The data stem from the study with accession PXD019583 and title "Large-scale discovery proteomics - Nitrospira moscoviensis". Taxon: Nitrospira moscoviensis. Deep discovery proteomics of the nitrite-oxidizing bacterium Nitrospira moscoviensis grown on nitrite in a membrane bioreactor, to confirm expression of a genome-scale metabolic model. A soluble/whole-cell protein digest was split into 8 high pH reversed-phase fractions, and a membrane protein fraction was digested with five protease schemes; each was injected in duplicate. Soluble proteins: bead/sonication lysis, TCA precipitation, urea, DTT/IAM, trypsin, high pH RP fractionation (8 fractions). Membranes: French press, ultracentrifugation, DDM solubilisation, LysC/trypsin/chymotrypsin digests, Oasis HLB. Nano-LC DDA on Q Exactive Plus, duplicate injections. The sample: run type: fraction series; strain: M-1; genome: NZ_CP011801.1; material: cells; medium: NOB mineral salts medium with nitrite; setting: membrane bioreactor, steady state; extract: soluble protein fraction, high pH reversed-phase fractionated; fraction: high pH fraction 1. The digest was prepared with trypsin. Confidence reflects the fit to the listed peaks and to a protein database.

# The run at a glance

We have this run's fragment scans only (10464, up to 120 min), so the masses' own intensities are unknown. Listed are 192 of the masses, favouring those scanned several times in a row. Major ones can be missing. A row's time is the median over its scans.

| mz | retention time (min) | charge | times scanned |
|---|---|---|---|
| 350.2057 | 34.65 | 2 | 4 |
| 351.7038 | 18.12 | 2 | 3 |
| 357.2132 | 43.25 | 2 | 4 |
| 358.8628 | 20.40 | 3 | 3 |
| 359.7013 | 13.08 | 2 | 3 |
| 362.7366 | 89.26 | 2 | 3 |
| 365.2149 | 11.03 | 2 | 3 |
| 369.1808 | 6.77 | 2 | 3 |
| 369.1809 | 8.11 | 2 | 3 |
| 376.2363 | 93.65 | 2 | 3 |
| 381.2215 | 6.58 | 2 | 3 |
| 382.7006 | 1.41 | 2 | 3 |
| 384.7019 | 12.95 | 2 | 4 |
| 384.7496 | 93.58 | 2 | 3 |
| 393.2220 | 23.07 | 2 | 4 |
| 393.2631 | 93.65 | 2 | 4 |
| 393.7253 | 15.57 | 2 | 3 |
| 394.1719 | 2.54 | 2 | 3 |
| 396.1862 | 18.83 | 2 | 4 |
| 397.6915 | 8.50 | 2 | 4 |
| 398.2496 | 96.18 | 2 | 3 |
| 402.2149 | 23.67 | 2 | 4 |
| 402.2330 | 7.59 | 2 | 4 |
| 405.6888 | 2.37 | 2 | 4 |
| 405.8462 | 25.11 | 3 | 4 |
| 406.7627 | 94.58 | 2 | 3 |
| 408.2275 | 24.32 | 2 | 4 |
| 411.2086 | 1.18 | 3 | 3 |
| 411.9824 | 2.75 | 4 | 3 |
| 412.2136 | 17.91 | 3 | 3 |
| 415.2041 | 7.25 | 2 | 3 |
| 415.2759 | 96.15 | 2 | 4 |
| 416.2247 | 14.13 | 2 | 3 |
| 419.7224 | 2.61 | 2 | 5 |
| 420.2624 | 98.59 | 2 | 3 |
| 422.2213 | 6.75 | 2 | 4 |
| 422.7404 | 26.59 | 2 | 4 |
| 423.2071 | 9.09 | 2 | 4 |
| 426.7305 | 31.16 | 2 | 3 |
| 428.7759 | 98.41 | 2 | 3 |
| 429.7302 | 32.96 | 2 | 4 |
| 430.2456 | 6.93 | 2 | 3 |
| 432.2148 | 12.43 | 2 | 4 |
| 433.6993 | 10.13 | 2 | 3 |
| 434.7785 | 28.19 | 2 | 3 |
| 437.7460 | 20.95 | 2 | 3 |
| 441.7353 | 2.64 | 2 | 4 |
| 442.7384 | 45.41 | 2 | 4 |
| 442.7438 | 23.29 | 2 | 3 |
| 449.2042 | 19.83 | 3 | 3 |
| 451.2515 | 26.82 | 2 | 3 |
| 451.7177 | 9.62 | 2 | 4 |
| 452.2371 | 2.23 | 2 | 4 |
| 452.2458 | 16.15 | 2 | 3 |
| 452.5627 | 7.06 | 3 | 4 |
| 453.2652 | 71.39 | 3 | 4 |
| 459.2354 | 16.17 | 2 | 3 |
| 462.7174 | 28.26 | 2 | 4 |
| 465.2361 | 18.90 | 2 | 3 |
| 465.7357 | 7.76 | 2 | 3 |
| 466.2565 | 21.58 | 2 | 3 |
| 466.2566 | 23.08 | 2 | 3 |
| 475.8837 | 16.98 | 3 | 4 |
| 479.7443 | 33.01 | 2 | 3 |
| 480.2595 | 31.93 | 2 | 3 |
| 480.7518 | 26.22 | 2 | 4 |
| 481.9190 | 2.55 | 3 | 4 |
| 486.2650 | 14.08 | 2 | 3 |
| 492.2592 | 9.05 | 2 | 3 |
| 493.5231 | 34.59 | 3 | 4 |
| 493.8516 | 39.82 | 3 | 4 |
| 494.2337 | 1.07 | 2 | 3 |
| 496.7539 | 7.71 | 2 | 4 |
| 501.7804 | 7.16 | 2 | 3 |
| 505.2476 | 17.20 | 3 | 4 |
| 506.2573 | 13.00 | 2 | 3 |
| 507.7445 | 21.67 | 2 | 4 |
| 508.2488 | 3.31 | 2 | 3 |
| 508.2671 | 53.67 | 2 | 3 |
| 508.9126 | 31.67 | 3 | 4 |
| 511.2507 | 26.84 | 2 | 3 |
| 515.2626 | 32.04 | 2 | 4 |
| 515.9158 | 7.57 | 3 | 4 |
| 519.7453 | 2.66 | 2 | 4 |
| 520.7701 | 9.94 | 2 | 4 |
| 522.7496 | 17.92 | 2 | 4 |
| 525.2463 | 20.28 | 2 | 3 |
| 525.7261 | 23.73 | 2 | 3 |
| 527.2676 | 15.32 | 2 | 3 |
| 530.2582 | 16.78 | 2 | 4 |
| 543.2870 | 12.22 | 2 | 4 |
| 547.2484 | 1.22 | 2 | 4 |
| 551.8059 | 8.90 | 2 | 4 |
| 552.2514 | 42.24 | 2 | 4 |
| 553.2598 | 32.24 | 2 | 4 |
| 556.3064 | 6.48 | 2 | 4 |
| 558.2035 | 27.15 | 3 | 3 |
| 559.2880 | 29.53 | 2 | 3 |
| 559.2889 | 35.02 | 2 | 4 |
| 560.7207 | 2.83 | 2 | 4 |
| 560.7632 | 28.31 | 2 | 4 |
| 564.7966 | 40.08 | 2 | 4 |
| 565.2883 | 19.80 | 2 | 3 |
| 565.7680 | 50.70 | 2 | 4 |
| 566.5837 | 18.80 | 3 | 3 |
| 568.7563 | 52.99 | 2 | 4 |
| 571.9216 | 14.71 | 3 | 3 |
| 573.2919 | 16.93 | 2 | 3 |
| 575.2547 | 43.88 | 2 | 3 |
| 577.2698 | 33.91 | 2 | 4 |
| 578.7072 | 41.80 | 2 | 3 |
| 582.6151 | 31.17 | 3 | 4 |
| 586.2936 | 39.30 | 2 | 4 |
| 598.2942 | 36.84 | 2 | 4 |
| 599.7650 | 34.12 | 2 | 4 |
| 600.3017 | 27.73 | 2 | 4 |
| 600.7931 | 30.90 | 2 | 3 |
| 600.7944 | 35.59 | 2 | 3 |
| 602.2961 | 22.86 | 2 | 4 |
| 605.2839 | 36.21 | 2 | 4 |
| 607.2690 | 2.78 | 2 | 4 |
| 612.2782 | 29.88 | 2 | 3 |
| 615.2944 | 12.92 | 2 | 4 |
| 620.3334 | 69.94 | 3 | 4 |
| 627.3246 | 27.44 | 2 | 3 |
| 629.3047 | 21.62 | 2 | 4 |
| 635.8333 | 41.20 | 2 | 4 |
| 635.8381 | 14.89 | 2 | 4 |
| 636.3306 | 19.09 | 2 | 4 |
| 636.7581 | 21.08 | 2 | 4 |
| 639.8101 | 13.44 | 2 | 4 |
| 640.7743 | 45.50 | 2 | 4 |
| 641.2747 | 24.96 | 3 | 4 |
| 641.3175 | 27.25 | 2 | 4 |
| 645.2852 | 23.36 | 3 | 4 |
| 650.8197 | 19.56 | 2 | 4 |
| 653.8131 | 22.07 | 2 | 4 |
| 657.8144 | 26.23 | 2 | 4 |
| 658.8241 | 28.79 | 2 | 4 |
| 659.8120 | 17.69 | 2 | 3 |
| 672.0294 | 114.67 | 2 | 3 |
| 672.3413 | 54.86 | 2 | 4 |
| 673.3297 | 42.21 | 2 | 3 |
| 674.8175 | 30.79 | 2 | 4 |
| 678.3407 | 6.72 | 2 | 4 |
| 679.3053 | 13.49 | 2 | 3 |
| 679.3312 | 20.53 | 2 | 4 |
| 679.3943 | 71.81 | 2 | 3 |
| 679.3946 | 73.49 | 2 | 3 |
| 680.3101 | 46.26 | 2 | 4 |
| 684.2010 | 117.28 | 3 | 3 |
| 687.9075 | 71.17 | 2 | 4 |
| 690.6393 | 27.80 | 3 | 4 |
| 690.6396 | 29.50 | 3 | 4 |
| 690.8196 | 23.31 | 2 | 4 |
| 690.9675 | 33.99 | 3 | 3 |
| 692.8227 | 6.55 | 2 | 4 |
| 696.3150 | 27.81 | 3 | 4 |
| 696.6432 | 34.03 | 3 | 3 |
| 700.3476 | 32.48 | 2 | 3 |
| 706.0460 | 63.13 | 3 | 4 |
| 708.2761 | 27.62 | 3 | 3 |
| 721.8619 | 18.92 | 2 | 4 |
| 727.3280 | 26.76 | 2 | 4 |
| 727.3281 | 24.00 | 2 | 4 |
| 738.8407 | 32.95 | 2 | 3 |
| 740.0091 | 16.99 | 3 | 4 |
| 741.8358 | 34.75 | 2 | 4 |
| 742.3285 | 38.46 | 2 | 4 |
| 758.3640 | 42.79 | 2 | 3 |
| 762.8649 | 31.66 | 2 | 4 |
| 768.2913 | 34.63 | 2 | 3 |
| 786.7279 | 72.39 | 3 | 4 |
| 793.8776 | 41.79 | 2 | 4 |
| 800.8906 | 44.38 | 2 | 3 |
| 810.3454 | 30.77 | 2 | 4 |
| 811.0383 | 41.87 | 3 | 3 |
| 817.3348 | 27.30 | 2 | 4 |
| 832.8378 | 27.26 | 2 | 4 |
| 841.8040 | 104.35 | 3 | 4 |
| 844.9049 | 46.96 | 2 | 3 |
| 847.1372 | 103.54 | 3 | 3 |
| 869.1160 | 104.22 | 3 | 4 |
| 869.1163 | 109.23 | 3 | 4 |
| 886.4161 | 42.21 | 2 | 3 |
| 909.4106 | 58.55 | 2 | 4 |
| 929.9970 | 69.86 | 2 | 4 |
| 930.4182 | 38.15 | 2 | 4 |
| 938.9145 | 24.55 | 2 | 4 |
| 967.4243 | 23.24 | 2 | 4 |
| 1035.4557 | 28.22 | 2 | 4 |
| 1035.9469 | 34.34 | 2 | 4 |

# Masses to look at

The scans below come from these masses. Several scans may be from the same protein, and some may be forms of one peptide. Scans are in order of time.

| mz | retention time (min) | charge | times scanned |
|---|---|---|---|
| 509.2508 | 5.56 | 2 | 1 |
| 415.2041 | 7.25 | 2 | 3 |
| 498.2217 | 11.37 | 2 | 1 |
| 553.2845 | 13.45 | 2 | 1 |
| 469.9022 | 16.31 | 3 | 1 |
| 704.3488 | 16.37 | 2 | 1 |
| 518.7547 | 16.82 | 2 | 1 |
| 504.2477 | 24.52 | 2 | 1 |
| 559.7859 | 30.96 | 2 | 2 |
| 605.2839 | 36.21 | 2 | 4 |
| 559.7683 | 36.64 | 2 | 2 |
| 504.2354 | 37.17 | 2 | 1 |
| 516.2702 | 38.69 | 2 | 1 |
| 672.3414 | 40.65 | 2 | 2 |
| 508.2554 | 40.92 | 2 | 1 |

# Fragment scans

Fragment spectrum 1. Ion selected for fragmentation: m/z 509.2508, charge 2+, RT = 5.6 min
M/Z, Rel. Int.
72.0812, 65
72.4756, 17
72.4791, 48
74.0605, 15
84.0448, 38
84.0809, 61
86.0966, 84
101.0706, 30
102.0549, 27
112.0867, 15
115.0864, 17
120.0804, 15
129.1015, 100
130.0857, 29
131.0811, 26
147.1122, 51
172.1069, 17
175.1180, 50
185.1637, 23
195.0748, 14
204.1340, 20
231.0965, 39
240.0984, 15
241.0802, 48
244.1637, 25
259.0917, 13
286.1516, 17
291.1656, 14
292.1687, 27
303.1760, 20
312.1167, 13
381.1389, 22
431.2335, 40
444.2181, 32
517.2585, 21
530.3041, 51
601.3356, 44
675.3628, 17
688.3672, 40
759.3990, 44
Top candidate: EEASAVQQR
Conf.: 0.99
Source protein: Tetratricopeptide repeat protein (NITMOv2_0020, A0A0K2G6J2)
Ion assignments: y1 at 175.1180; y2 at 303.1760; y3 at 431.2335; y4 at 530.3041; y5 at 601.3356; y6 at 688.3672; y7 at 759.3990; b2 at 259.0917; y2-NH3 at 286.1516; b2-H2O at 241.0802; b3-H2O at 312.1167; a1 at 102.0549; a2 at 231.0965; immonium V at 72.0812; immonium E-H2O at 84.0448; immonium Q at 101.0706; immonium R-NH3 at 112.0867

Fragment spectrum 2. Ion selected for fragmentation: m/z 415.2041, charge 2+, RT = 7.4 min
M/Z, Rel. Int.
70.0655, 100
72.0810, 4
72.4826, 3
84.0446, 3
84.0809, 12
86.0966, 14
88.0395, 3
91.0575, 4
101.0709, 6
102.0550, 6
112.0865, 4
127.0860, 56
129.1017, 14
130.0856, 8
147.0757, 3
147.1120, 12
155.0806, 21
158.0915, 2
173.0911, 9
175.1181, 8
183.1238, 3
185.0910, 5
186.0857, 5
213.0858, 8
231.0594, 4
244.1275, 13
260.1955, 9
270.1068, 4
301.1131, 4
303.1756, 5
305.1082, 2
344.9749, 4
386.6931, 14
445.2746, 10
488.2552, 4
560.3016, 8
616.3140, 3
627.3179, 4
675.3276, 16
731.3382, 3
Top candidate: GPDDGQLK
Conf.: 0.99
Source protein: Sulfatase-modifying factor enzyme-like domain-containing protein (NITMOv2_3647, A0A0K2GGS3)
Ion assignments: y1 at 147.1120; y2 at 260.1955; y4 at 445.2746; y5 at 560.3016; y6 at 675.3276; y7^2 at 386.6931; b2 at 155.0806; b3 at 270.1068; y1-H2O at 129.1017; y1-NH3 at 130.0856; a2 at 127.0860; internal GQ-CO at 158.0915; internal PD-CO at 185.0910; internal GQ at 186.0857; internal PD at 213.0858; internal DD at 231.0594; internal DGQ at 301.1131; immonium P at 70.0655; immonium Q-NH3 at 84.0446; immonium K-NH3 at 84.0809; immonium L/I at 86.0966; immonium D at 88.0395; immonium Q at 101.0709

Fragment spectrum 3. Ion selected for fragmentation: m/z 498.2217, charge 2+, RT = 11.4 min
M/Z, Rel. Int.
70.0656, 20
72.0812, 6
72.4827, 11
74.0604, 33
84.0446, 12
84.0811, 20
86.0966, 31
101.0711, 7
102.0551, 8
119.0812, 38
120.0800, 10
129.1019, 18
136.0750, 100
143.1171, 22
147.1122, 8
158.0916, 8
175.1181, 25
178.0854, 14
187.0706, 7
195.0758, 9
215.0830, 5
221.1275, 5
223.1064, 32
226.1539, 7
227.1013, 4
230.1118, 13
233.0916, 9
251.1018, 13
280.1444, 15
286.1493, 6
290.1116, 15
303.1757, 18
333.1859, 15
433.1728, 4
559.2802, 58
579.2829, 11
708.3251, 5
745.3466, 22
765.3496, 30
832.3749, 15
Top candidate: YSGEPETGR
Conf.: 0.99
Source protein: Tetratricopeptide repeat protein (NITMOv2_0020, A0A0K2G6J2)
Ion assignments: y1 at 175.1181; y3 at 333.1859; y5 at 559.2802; y5^2 at 280.1444; y7 at 745.3466; y8 at 832.3749; b2 at 251.1018; y1-NH3 at 158.0916; b2-H2O at 233.0916; b3-H2O at 290.1116; a2 at 223.1064; internal GE at 187.0706; internal EP at 227.1013; immonium P at 70.0656; immonium T at 74.0604; immonium E-H2O at 84.0446; immonium E at 102.0551; immonium Y at 136.0750

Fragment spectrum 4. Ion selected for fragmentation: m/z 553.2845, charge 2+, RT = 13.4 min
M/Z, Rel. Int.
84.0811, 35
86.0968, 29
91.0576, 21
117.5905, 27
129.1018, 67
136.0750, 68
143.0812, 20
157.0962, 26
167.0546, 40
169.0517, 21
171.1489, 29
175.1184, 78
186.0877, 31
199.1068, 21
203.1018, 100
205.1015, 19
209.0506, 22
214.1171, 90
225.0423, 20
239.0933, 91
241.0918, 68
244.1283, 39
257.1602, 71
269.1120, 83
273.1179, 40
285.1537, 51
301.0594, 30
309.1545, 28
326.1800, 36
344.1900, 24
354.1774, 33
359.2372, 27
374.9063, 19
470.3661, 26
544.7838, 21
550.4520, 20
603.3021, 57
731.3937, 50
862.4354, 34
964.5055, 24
Top candidate: AATMKEDALR
Conf.: 0.99
Source protein: Tetratricopeptide repeat protein (NITMOv2_0020, A0A0K2G6J2)
Ion assignments: y1 at 175.1184; y3 at 359.2372; y5 at 603.3021; y6 at 731.3937; y7 at 862.4354; b2 at 143.0812; b3 at 244.1283; parent-NH3^2 at 544.7838; immonium K-NH3 at 84.0811; immonium L/I at 86.0968

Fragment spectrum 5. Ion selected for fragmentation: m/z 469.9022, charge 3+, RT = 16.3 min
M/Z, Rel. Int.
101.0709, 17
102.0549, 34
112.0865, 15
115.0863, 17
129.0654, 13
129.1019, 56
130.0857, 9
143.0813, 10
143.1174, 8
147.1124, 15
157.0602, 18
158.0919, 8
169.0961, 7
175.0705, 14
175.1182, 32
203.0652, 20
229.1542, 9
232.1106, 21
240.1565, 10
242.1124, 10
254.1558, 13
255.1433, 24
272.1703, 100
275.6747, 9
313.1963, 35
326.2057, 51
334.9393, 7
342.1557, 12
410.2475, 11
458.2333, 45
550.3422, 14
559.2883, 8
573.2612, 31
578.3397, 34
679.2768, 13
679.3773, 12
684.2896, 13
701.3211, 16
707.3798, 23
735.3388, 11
Top candidate: GVRPPAEQDGEPR
Conf.: 0.99
Source protein: VCBS repeat-containing protein (NITMOv2_0365, A0A0K2G745)
Ion assignments: y1 at 175.1182; y2 at 272.1703; y4 at 458.2333; y5 at 573.2612; y6 at 701.3211; b3 at 313.1963; b4 at 410.2475; b5^2 at 254.1558; b6 at 578.3397; b7 at 707.3798; y1-NH3 at 158.0919; y2-NH3 at 255.1433; y6-NH3 at 684.2896; y6-H2O^2 at 342.1557; a2 at 129.1019; a6 at 550.3422; internal PA at 169.0961; immonium Q at 101.0709; immonium E at 102.0549; immonium R-NH3 at 112.0865

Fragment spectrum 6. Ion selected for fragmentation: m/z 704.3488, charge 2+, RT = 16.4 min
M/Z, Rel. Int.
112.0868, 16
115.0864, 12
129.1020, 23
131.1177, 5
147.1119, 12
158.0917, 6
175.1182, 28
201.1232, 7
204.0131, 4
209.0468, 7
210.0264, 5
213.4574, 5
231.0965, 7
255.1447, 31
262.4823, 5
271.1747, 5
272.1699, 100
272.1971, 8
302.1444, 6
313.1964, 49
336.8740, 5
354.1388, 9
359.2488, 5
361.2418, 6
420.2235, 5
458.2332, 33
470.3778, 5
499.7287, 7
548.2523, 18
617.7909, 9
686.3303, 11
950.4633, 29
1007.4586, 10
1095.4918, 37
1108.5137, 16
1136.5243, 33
The same neutral mass as scan 5, at another charge and at about the same time. Recurring here: scan 5's b3, y1, y2 and y4.
Top candidate: GVRPPAEQDGEPR
Conf.: 0.90
Source protein: VCBS repeat-containing protein (NITMOv2_0365, A0A0K2G745)
Ion assignments: y1 at 175.1182; y2 at 272.1699; y4 at 458.2332; y9^2 at 499.7287; y10 at 1095.4918; y10^2 at 548.2523; b3 at 313.1964; b9 at 950.4633; b11 at 1136.5243; y1-NH3 at 158.0917; y2-NH3 at 255.1447; y11-NH3^2 at 617.7909; a2 at 129.1020; immonium R-NH3 at 112.0868

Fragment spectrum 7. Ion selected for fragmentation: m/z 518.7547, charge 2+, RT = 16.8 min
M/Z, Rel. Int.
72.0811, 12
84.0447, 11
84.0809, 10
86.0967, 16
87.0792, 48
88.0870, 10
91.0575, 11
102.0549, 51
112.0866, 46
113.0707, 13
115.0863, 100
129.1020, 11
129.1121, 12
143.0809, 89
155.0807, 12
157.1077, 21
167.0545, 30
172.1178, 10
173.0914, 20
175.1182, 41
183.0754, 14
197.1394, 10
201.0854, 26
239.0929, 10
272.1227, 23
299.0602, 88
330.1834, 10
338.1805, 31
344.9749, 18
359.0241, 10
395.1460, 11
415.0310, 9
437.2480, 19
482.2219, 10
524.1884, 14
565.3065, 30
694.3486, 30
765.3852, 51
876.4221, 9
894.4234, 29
Top candidate: AAEAEQVYR
Conf.: 0.99
Source protein: Tetratricopeptide repeat protein (NITMOv2_0020, A0A0K2G6J2)
Ion assignments: y1 at 175.1182; y2 at 338.1805; y3 at 437.2480; y4 at 565.3065; y5 at 694.3486; y6 at 765.3852; y7 at 894.4234; b2 at 143.0809; b3 at 272.1227; y1-H2O at 157.1077; y7-H2O at 876.4221; a2 at 115.0863; internal AE-CO at 173.0914; internal AE-H2O at 183.0754; internal AE at 201.0854; immonium V at 72.0811; immonium E-H2O at 84.0447; immonium E at 102.0549; immonium R-NH3 at 112.0866; immonium R at 129.1121

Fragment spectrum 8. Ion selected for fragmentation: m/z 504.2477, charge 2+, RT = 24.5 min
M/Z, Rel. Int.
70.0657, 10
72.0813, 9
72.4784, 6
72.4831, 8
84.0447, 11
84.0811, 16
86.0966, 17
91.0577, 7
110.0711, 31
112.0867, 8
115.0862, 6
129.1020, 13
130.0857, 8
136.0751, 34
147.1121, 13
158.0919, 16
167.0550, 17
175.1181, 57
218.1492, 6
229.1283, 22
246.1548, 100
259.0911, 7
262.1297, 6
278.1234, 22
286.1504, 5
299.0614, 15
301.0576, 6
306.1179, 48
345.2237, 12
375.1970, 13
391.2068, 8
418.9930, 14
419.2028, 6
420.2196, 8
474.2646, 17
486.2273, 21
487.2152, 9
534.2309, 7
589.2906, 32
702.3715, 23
Top candidate: [Gln->pyro-Glu]-QGHLDEAVR
Conf.: 0.99
Source protein: Tetratricopeptide repeat protein (NITMOv2_0020, A0A0K2G6J2)
Ion assignments: y1 at 175.1181; y3 at 345.2237; y4 at 474.2646; y5 at 589.2906; y6 at 702.3715; y7^2 at 420.2196; b3 at 306.1179; b4 at 419.2028; b5 at 534.2309; y1-NH3 at 158.0919; a1 at 84.0447; a3 at 278.1234; a4 at 391.2068; immonium V at 72.0813; immonium L/I at 86.0966; immonium H at 110.0711; immonium R-NH3 at 112.0867

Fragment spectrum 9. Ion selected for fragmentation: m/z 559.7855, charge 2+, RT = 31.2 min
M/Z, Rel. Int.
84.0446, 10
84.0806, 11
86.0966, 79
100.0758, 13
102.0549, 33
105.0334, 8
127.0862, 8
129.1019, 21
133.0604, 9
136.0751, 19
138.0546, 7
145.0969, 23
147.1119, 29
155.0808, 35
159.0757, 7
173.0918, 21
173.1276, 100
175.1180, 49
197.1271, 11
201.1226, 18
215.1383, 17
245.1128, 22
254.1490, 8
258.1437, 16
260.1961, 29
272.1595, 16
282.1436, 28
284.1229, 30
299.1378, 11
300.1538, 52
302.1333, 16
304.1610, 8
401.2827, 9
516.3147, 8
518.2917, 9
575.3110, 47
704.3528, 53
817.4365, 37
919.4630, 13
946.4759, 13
Top candidate: ATEIEGTLER
Conf.: 0.99
Source protein: Tetratricopeptide repeat protein (NITMOv2_0020, A0A0K2G6J2)
Ion assignments: y1 at 175.1180; y2 at 304.1610; y4 at 518.2917; y5 at 575.3110; y6 at 704.3528; y7 at 817.4365; y8 at 946.4759; b2 at 173.0918; b3 at 302.1333; b2-H2O at 155.0808; b3-H2O at 284.1229; a2 at 145.0969; internal GT at 159.0757; internal TL-H2O at 197.1271; internal TL at 215.1383; internal GTL-H2O at 254.1490; internal GTL at 272.1595; internal IEG-H2O at 282.1436; internal IEG at 300.1538; immonium E-H2O at 84.0446; immonium L/I at 86.0966; immonium E at 102.0549

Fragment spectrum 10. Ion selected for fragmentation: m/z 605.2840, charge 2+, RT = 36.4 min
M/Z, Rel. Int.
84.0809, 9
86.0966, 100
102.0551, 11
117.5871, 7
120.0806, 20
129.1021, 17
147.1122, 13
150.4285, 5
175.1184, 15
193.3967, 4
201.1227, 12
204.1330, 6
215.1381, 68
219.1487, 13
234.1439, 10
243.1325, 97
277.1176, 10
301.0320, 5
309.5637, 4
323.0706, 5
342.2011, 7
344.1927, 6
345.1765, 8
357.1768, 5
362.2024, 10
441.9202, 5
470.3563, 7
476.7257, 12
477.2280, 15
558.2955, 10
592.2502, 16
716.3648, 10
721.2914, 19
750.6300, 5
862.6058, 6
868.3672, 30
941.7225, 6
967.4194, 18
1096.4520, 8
Top candidate: IEVFEDDQSK
Conf.: 0.99
Source protein: Sulfatase-modifying factor enzyme-like domain-containing protein (NITMOv2_3647, A0A0K2GGS3)
Ion assignments: y1 at 147.1122; y2 at 234.1439; y3 at 362.2024; y4 at 477.2280; y5 at 592.2502; y6 at 721.2914; y7 at 868.3672; b2 at 243.1325; b3 at 342.2011; y1-H2O at 129.1021; y3-H2O at 344.1927; y3-NH3 at 345.1765; a2 at 215.1381; internal FE at 277.1176; immonium K-NH3 at 84.0809; immonium L/I at 86.0966; immonium E at 102.0551; immonium F at 120.0806

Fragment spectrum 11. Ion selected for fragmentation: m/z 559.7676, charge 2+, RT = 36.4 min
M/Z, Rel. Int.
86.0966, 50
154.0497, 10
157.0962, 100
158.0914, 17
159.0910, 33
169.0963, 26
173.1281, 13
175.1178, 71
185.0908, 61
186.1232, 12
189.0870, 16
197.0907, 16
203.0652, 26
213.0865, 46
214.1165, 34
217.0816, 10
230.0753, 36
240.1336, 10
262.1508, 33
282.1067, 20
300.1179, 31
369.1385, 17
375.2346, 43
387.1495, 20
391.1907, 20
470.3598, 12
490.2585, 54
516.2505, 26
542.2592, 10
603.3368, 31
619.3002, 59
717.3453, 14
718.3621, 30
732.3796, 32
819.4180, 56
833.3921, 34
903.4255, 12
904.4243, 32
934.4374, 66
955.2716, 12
Top candidate: SPDSIEDSIR
Conf.: 0.99
Source protein: Alternative thymidylate synthase-like protein (NITMOv2_4862, A0A0K2GJU8)
Ion assignments: y1 at 175.1178; y3 at 375.2346; y4 at 490.2585; y5 at 619.3002; y6 at 732.3796; y7 at 819.4180; y8 at 934.4374; y9^2 at 516.2505; b2 at 185.0908; b3 at 300.1179; b4 at 387.1495; y1-NH3 at 158.0914; b3-H2O at 282.1067; b4-H2O at 369.1385; a2 at 157.0962; internal DS at 203.0652; internal PD at 213.0865; immonium L/I at 86.0966

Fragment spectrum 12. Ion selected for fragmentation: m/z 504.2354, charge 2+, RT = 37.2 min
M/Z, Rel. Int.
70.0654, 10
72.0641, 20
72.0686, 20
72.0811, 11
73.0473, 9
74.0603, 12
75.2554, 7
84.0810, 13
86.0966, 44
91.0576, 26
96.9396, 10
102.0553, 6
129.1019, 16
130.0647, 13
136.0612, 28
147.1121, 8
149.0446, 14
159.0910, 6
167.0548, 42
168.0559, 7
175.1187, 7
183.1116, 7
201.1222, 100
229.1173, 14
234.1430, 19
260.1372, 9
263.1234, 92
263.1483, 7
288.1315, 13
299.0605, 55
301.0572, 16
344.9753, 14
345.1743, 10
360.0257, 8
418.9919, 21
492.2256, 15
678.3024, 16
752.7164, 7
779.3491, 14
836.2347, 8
Top candidate: DLTWEESK
Conf.: 0.99
Source protein: Anthranilate phosphoribosyltransferase (trpD, A0A0K2G7C8)
Ion assignments: y1 at 147.1121; y2 at 234.1430; y4 at 492.2256; y5 at 678.3024; y6 at 779.3491; b2 at 229.1173; y1-H2O at 129.1019; y3-H2O at 345.1743; a2 at 201.1222; immonium T at 74.0603; immonium K-NH3 at 84.0810; immonium L/I at 86.0966; immonium E at 102.0553; immonium W at 159.0910

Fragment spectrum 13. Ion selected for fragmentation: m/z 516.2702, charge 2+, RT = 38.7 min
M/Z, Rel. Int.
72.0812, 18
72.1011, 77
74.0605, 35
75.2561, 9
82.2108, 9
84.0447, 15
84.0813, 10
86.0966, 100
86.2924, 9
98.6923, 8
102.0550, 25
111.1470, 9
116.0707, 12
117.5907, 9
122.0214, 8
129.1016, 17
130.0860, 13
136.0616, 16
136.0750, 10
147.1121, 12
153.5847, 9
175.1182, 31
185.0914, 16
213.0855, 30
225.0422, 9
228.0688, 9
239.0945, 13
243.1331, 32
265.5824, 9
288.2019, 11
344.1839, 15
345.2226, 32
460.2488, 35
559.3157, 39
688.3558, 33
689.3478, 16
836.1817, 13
Top candidate: ETLEVN[Deamidated]GLR
Conf.: 0.99
Source protein: Beta-ketoacyl-[acyl-carrier-protein] synthase III (fabH, A0A0K2G811)
Ion assignments: y1 at 175.1182; y2 at 288.2019; y3 at 345.2226; y4 at 460.2488; y5 at 559.3157; y6 at 688.3558; b3 at 344.1839; b2-H2O at 213.0855; a1 at 102.0550; internal LE at 243.1331; immonium V at 72.0812; immonium T at 74.0605; immonium E-H2O at 84.0447; immonium L/I at 86.0966

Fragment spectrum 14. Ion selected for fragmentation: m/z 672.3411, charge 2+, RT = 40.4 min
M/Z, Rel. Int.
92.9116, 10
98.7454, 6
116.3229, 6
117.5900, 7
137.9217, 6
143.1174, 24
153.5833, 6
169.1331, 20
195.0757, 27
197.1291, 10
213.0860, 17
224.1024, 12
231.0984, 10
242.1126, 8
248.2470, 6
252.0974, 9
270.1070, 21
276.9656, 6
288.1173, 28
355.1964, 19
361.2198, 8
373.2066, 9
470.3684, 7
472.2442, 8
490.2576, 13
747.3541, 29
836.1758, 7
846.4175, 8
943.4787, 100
Top candidate: ETGIPVAADESVR
Conf.: 0.99
Source protein: Dipeptide epimerase (NITMOv2_1001, A0A0K2G907)
Ion assignments: y3 at 361.2198; y4 at 490.2576; y7 at 747.3541; y8 at 846.4175; y9 at 943.4787; y9^2 at 472.2442; b2 at 231.0984; b3 at 288.1173; b2-H2O at 213.0860; b3-H2O at 270.1070; internal PV-CO at 169.1331; internal PV at 197.1291

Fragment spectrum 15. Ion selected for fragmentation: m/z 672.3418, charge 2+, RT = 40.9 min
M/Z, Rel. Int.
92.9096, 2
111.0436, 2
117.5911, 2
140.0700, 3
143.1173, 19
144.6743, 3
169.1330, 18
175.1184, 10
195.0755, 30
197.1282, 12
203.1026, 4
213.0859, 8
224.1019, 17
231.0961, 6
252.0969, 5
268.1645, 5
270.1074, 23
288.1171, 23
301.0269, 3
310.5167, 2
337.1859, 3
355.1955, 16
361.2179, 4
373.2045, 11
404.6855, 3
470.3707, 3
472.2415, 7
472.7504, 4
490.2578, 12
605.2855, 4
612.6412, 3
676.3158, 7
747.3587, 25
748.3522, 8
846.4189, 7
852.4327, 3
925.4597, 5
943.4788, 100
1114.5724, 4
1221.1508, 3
The same precursor as scan 14 and at about the same time. Shared peaks include that scan's b2, b3, y3, y4, y7, y8, y9 and y9^2.
Top candidate: ETGIPVAADESVR
Conf.: 0.99
Source protein: Dipeptide epimerase (NITMOv2_1001, A0A0K2G907)
Ion assignments: y1 at 175.1184; y3 at 361.2179; y4 at 490.2578; y5 at 605.2855; y6 at 676.3158; y7 at 747.3587; y8 at 846.4189; y9 at 943.4788; y9^2 at 472.2415; b2 at 231.0961; b3 at 288.1171; y9-H2O at 925.4597; b2-H2O at 213.0859; b3-H2O at 270.1074; a2 at 203.1026; internal PV-CO at 169.1330; internal PV at 197.1282; internal GIP at 268.1645

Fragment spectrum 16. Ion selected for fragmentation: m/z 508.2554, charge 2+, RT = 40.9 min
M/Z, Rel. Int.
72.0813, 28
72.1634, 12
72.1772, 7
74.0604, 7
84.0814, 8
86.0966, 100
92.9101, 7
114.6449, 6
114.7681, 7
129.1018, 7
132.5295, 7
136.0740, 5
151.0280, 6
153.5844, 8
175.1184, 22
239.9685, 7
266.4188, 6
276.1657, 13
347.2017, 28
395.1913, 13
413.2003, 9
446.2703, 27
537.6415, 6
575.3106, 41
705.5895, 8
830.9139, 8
Top candidate: [Gln->pyro-Glu]-QDTIEVATR
Conf.: 0.99
Source protein: Alternative thymidylate synthase-like protein (NITMOv2_4862, A0A0K2GJU8)
Ion assignments: y1 at 175.1184; y2 at 276.1657; y3 at 347.2017; y4 at 446.2703; y5 at 575.3106; immonium V at 72.0813; immonium T at 74.0604; immonium L/I at 86.0966

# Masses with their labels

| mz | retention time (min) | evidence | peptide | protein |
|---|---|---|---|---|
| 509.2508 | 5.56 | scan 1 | EEASAVQQR | Tetratricopeptide repeat protein (A0A0K2G6J2) |
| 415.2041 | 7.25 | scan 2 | GPDDGQLK | Sulfatase-modifying factor enzyme-like domain-containing protein (A0A0K2GGS3) |
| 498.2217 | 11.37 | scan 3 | YSGEPETGR | Tetratricopeptide repeat protein (A0A0K2G6J2) |
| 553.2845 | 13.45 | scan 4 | AATMKEDALR | Tetratricopeptide repeat protein (A0A0K2G6J2) |
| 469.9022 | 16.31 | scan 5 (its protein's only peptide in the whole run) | GVRPPAEQDGEPR | VCBS repeat-containing protein (A0A0K2G745) (rests on one peptide) |
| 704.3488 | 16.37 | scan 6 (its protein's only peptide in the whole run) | GVRPPAEQDGEPR | VCBS repeat-containing protein (A0A0K2G745) (rests on one peptide) |
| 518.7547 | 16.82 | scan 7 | AAEAEQVYR | Tetratricopeptide repeat protein (A0A0K2G6J2) |
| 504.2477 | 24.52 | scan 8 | [Gln->pyro-Glu]-QGHLDEAVR | Tetratricopeptide repeat protein (A0A0K2G6J2) |
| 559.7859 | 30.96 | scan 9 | ATEIEGTLER | Tetratricopeptide repeat protein (A0A0K2G6J2) |
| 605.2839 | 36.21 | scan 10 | IEVFEDDQSK | Sulfatase-modifying factor enzyme-like domain-containing protein (A0A0K2GGS3) |
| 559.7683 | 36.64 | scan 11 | SPDSIEDSIR | Alternative thymidylate synthase-like protein (A0A0K2GJU8) |
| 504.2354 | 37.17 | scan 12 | DLTWEESK | trpD |
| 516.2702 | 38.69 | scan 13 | ETLEVN[Deamidated]GLR | fabH |
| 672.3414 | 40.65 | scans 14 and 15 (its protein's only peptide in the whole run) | ETGIPVAADESVR | Dipeptide epimerase (A0A0K2G907) (rests on one peptide) |
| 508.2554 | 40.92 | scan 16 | [Gln->pyro-Glu]-QDTIEVATR | Alternative thymidylate synthase-like protein (A0A0K2GJU8) |

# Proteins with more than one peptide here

- Scans 1, 3, 4, 7, 8 and 9: 6 peptides of Tetratricopeptide repeat protein (NITMOv2_0020, A0A0K2G6J2). These scans cover residues 153-161, 212-221, 452-460, 464-473, 498-506 and 533-541 of its 558 residues.
- Scans 2 and 10: 2 peptides of Sulfatase-modifying factor enzyme-like domain-containing protein (NITMOv2_3647, A0A0K2GGS3). These scans cover residues 128-137 and 250-257 of its 304 residues.
- Scans 11 and 16: 2 peptides of Alternative thymidylate synthase-like protein (NITMOv2_4862, A0A0K2GJU8). These scans cover residues 31-40 and 327-335 of its 495 residues.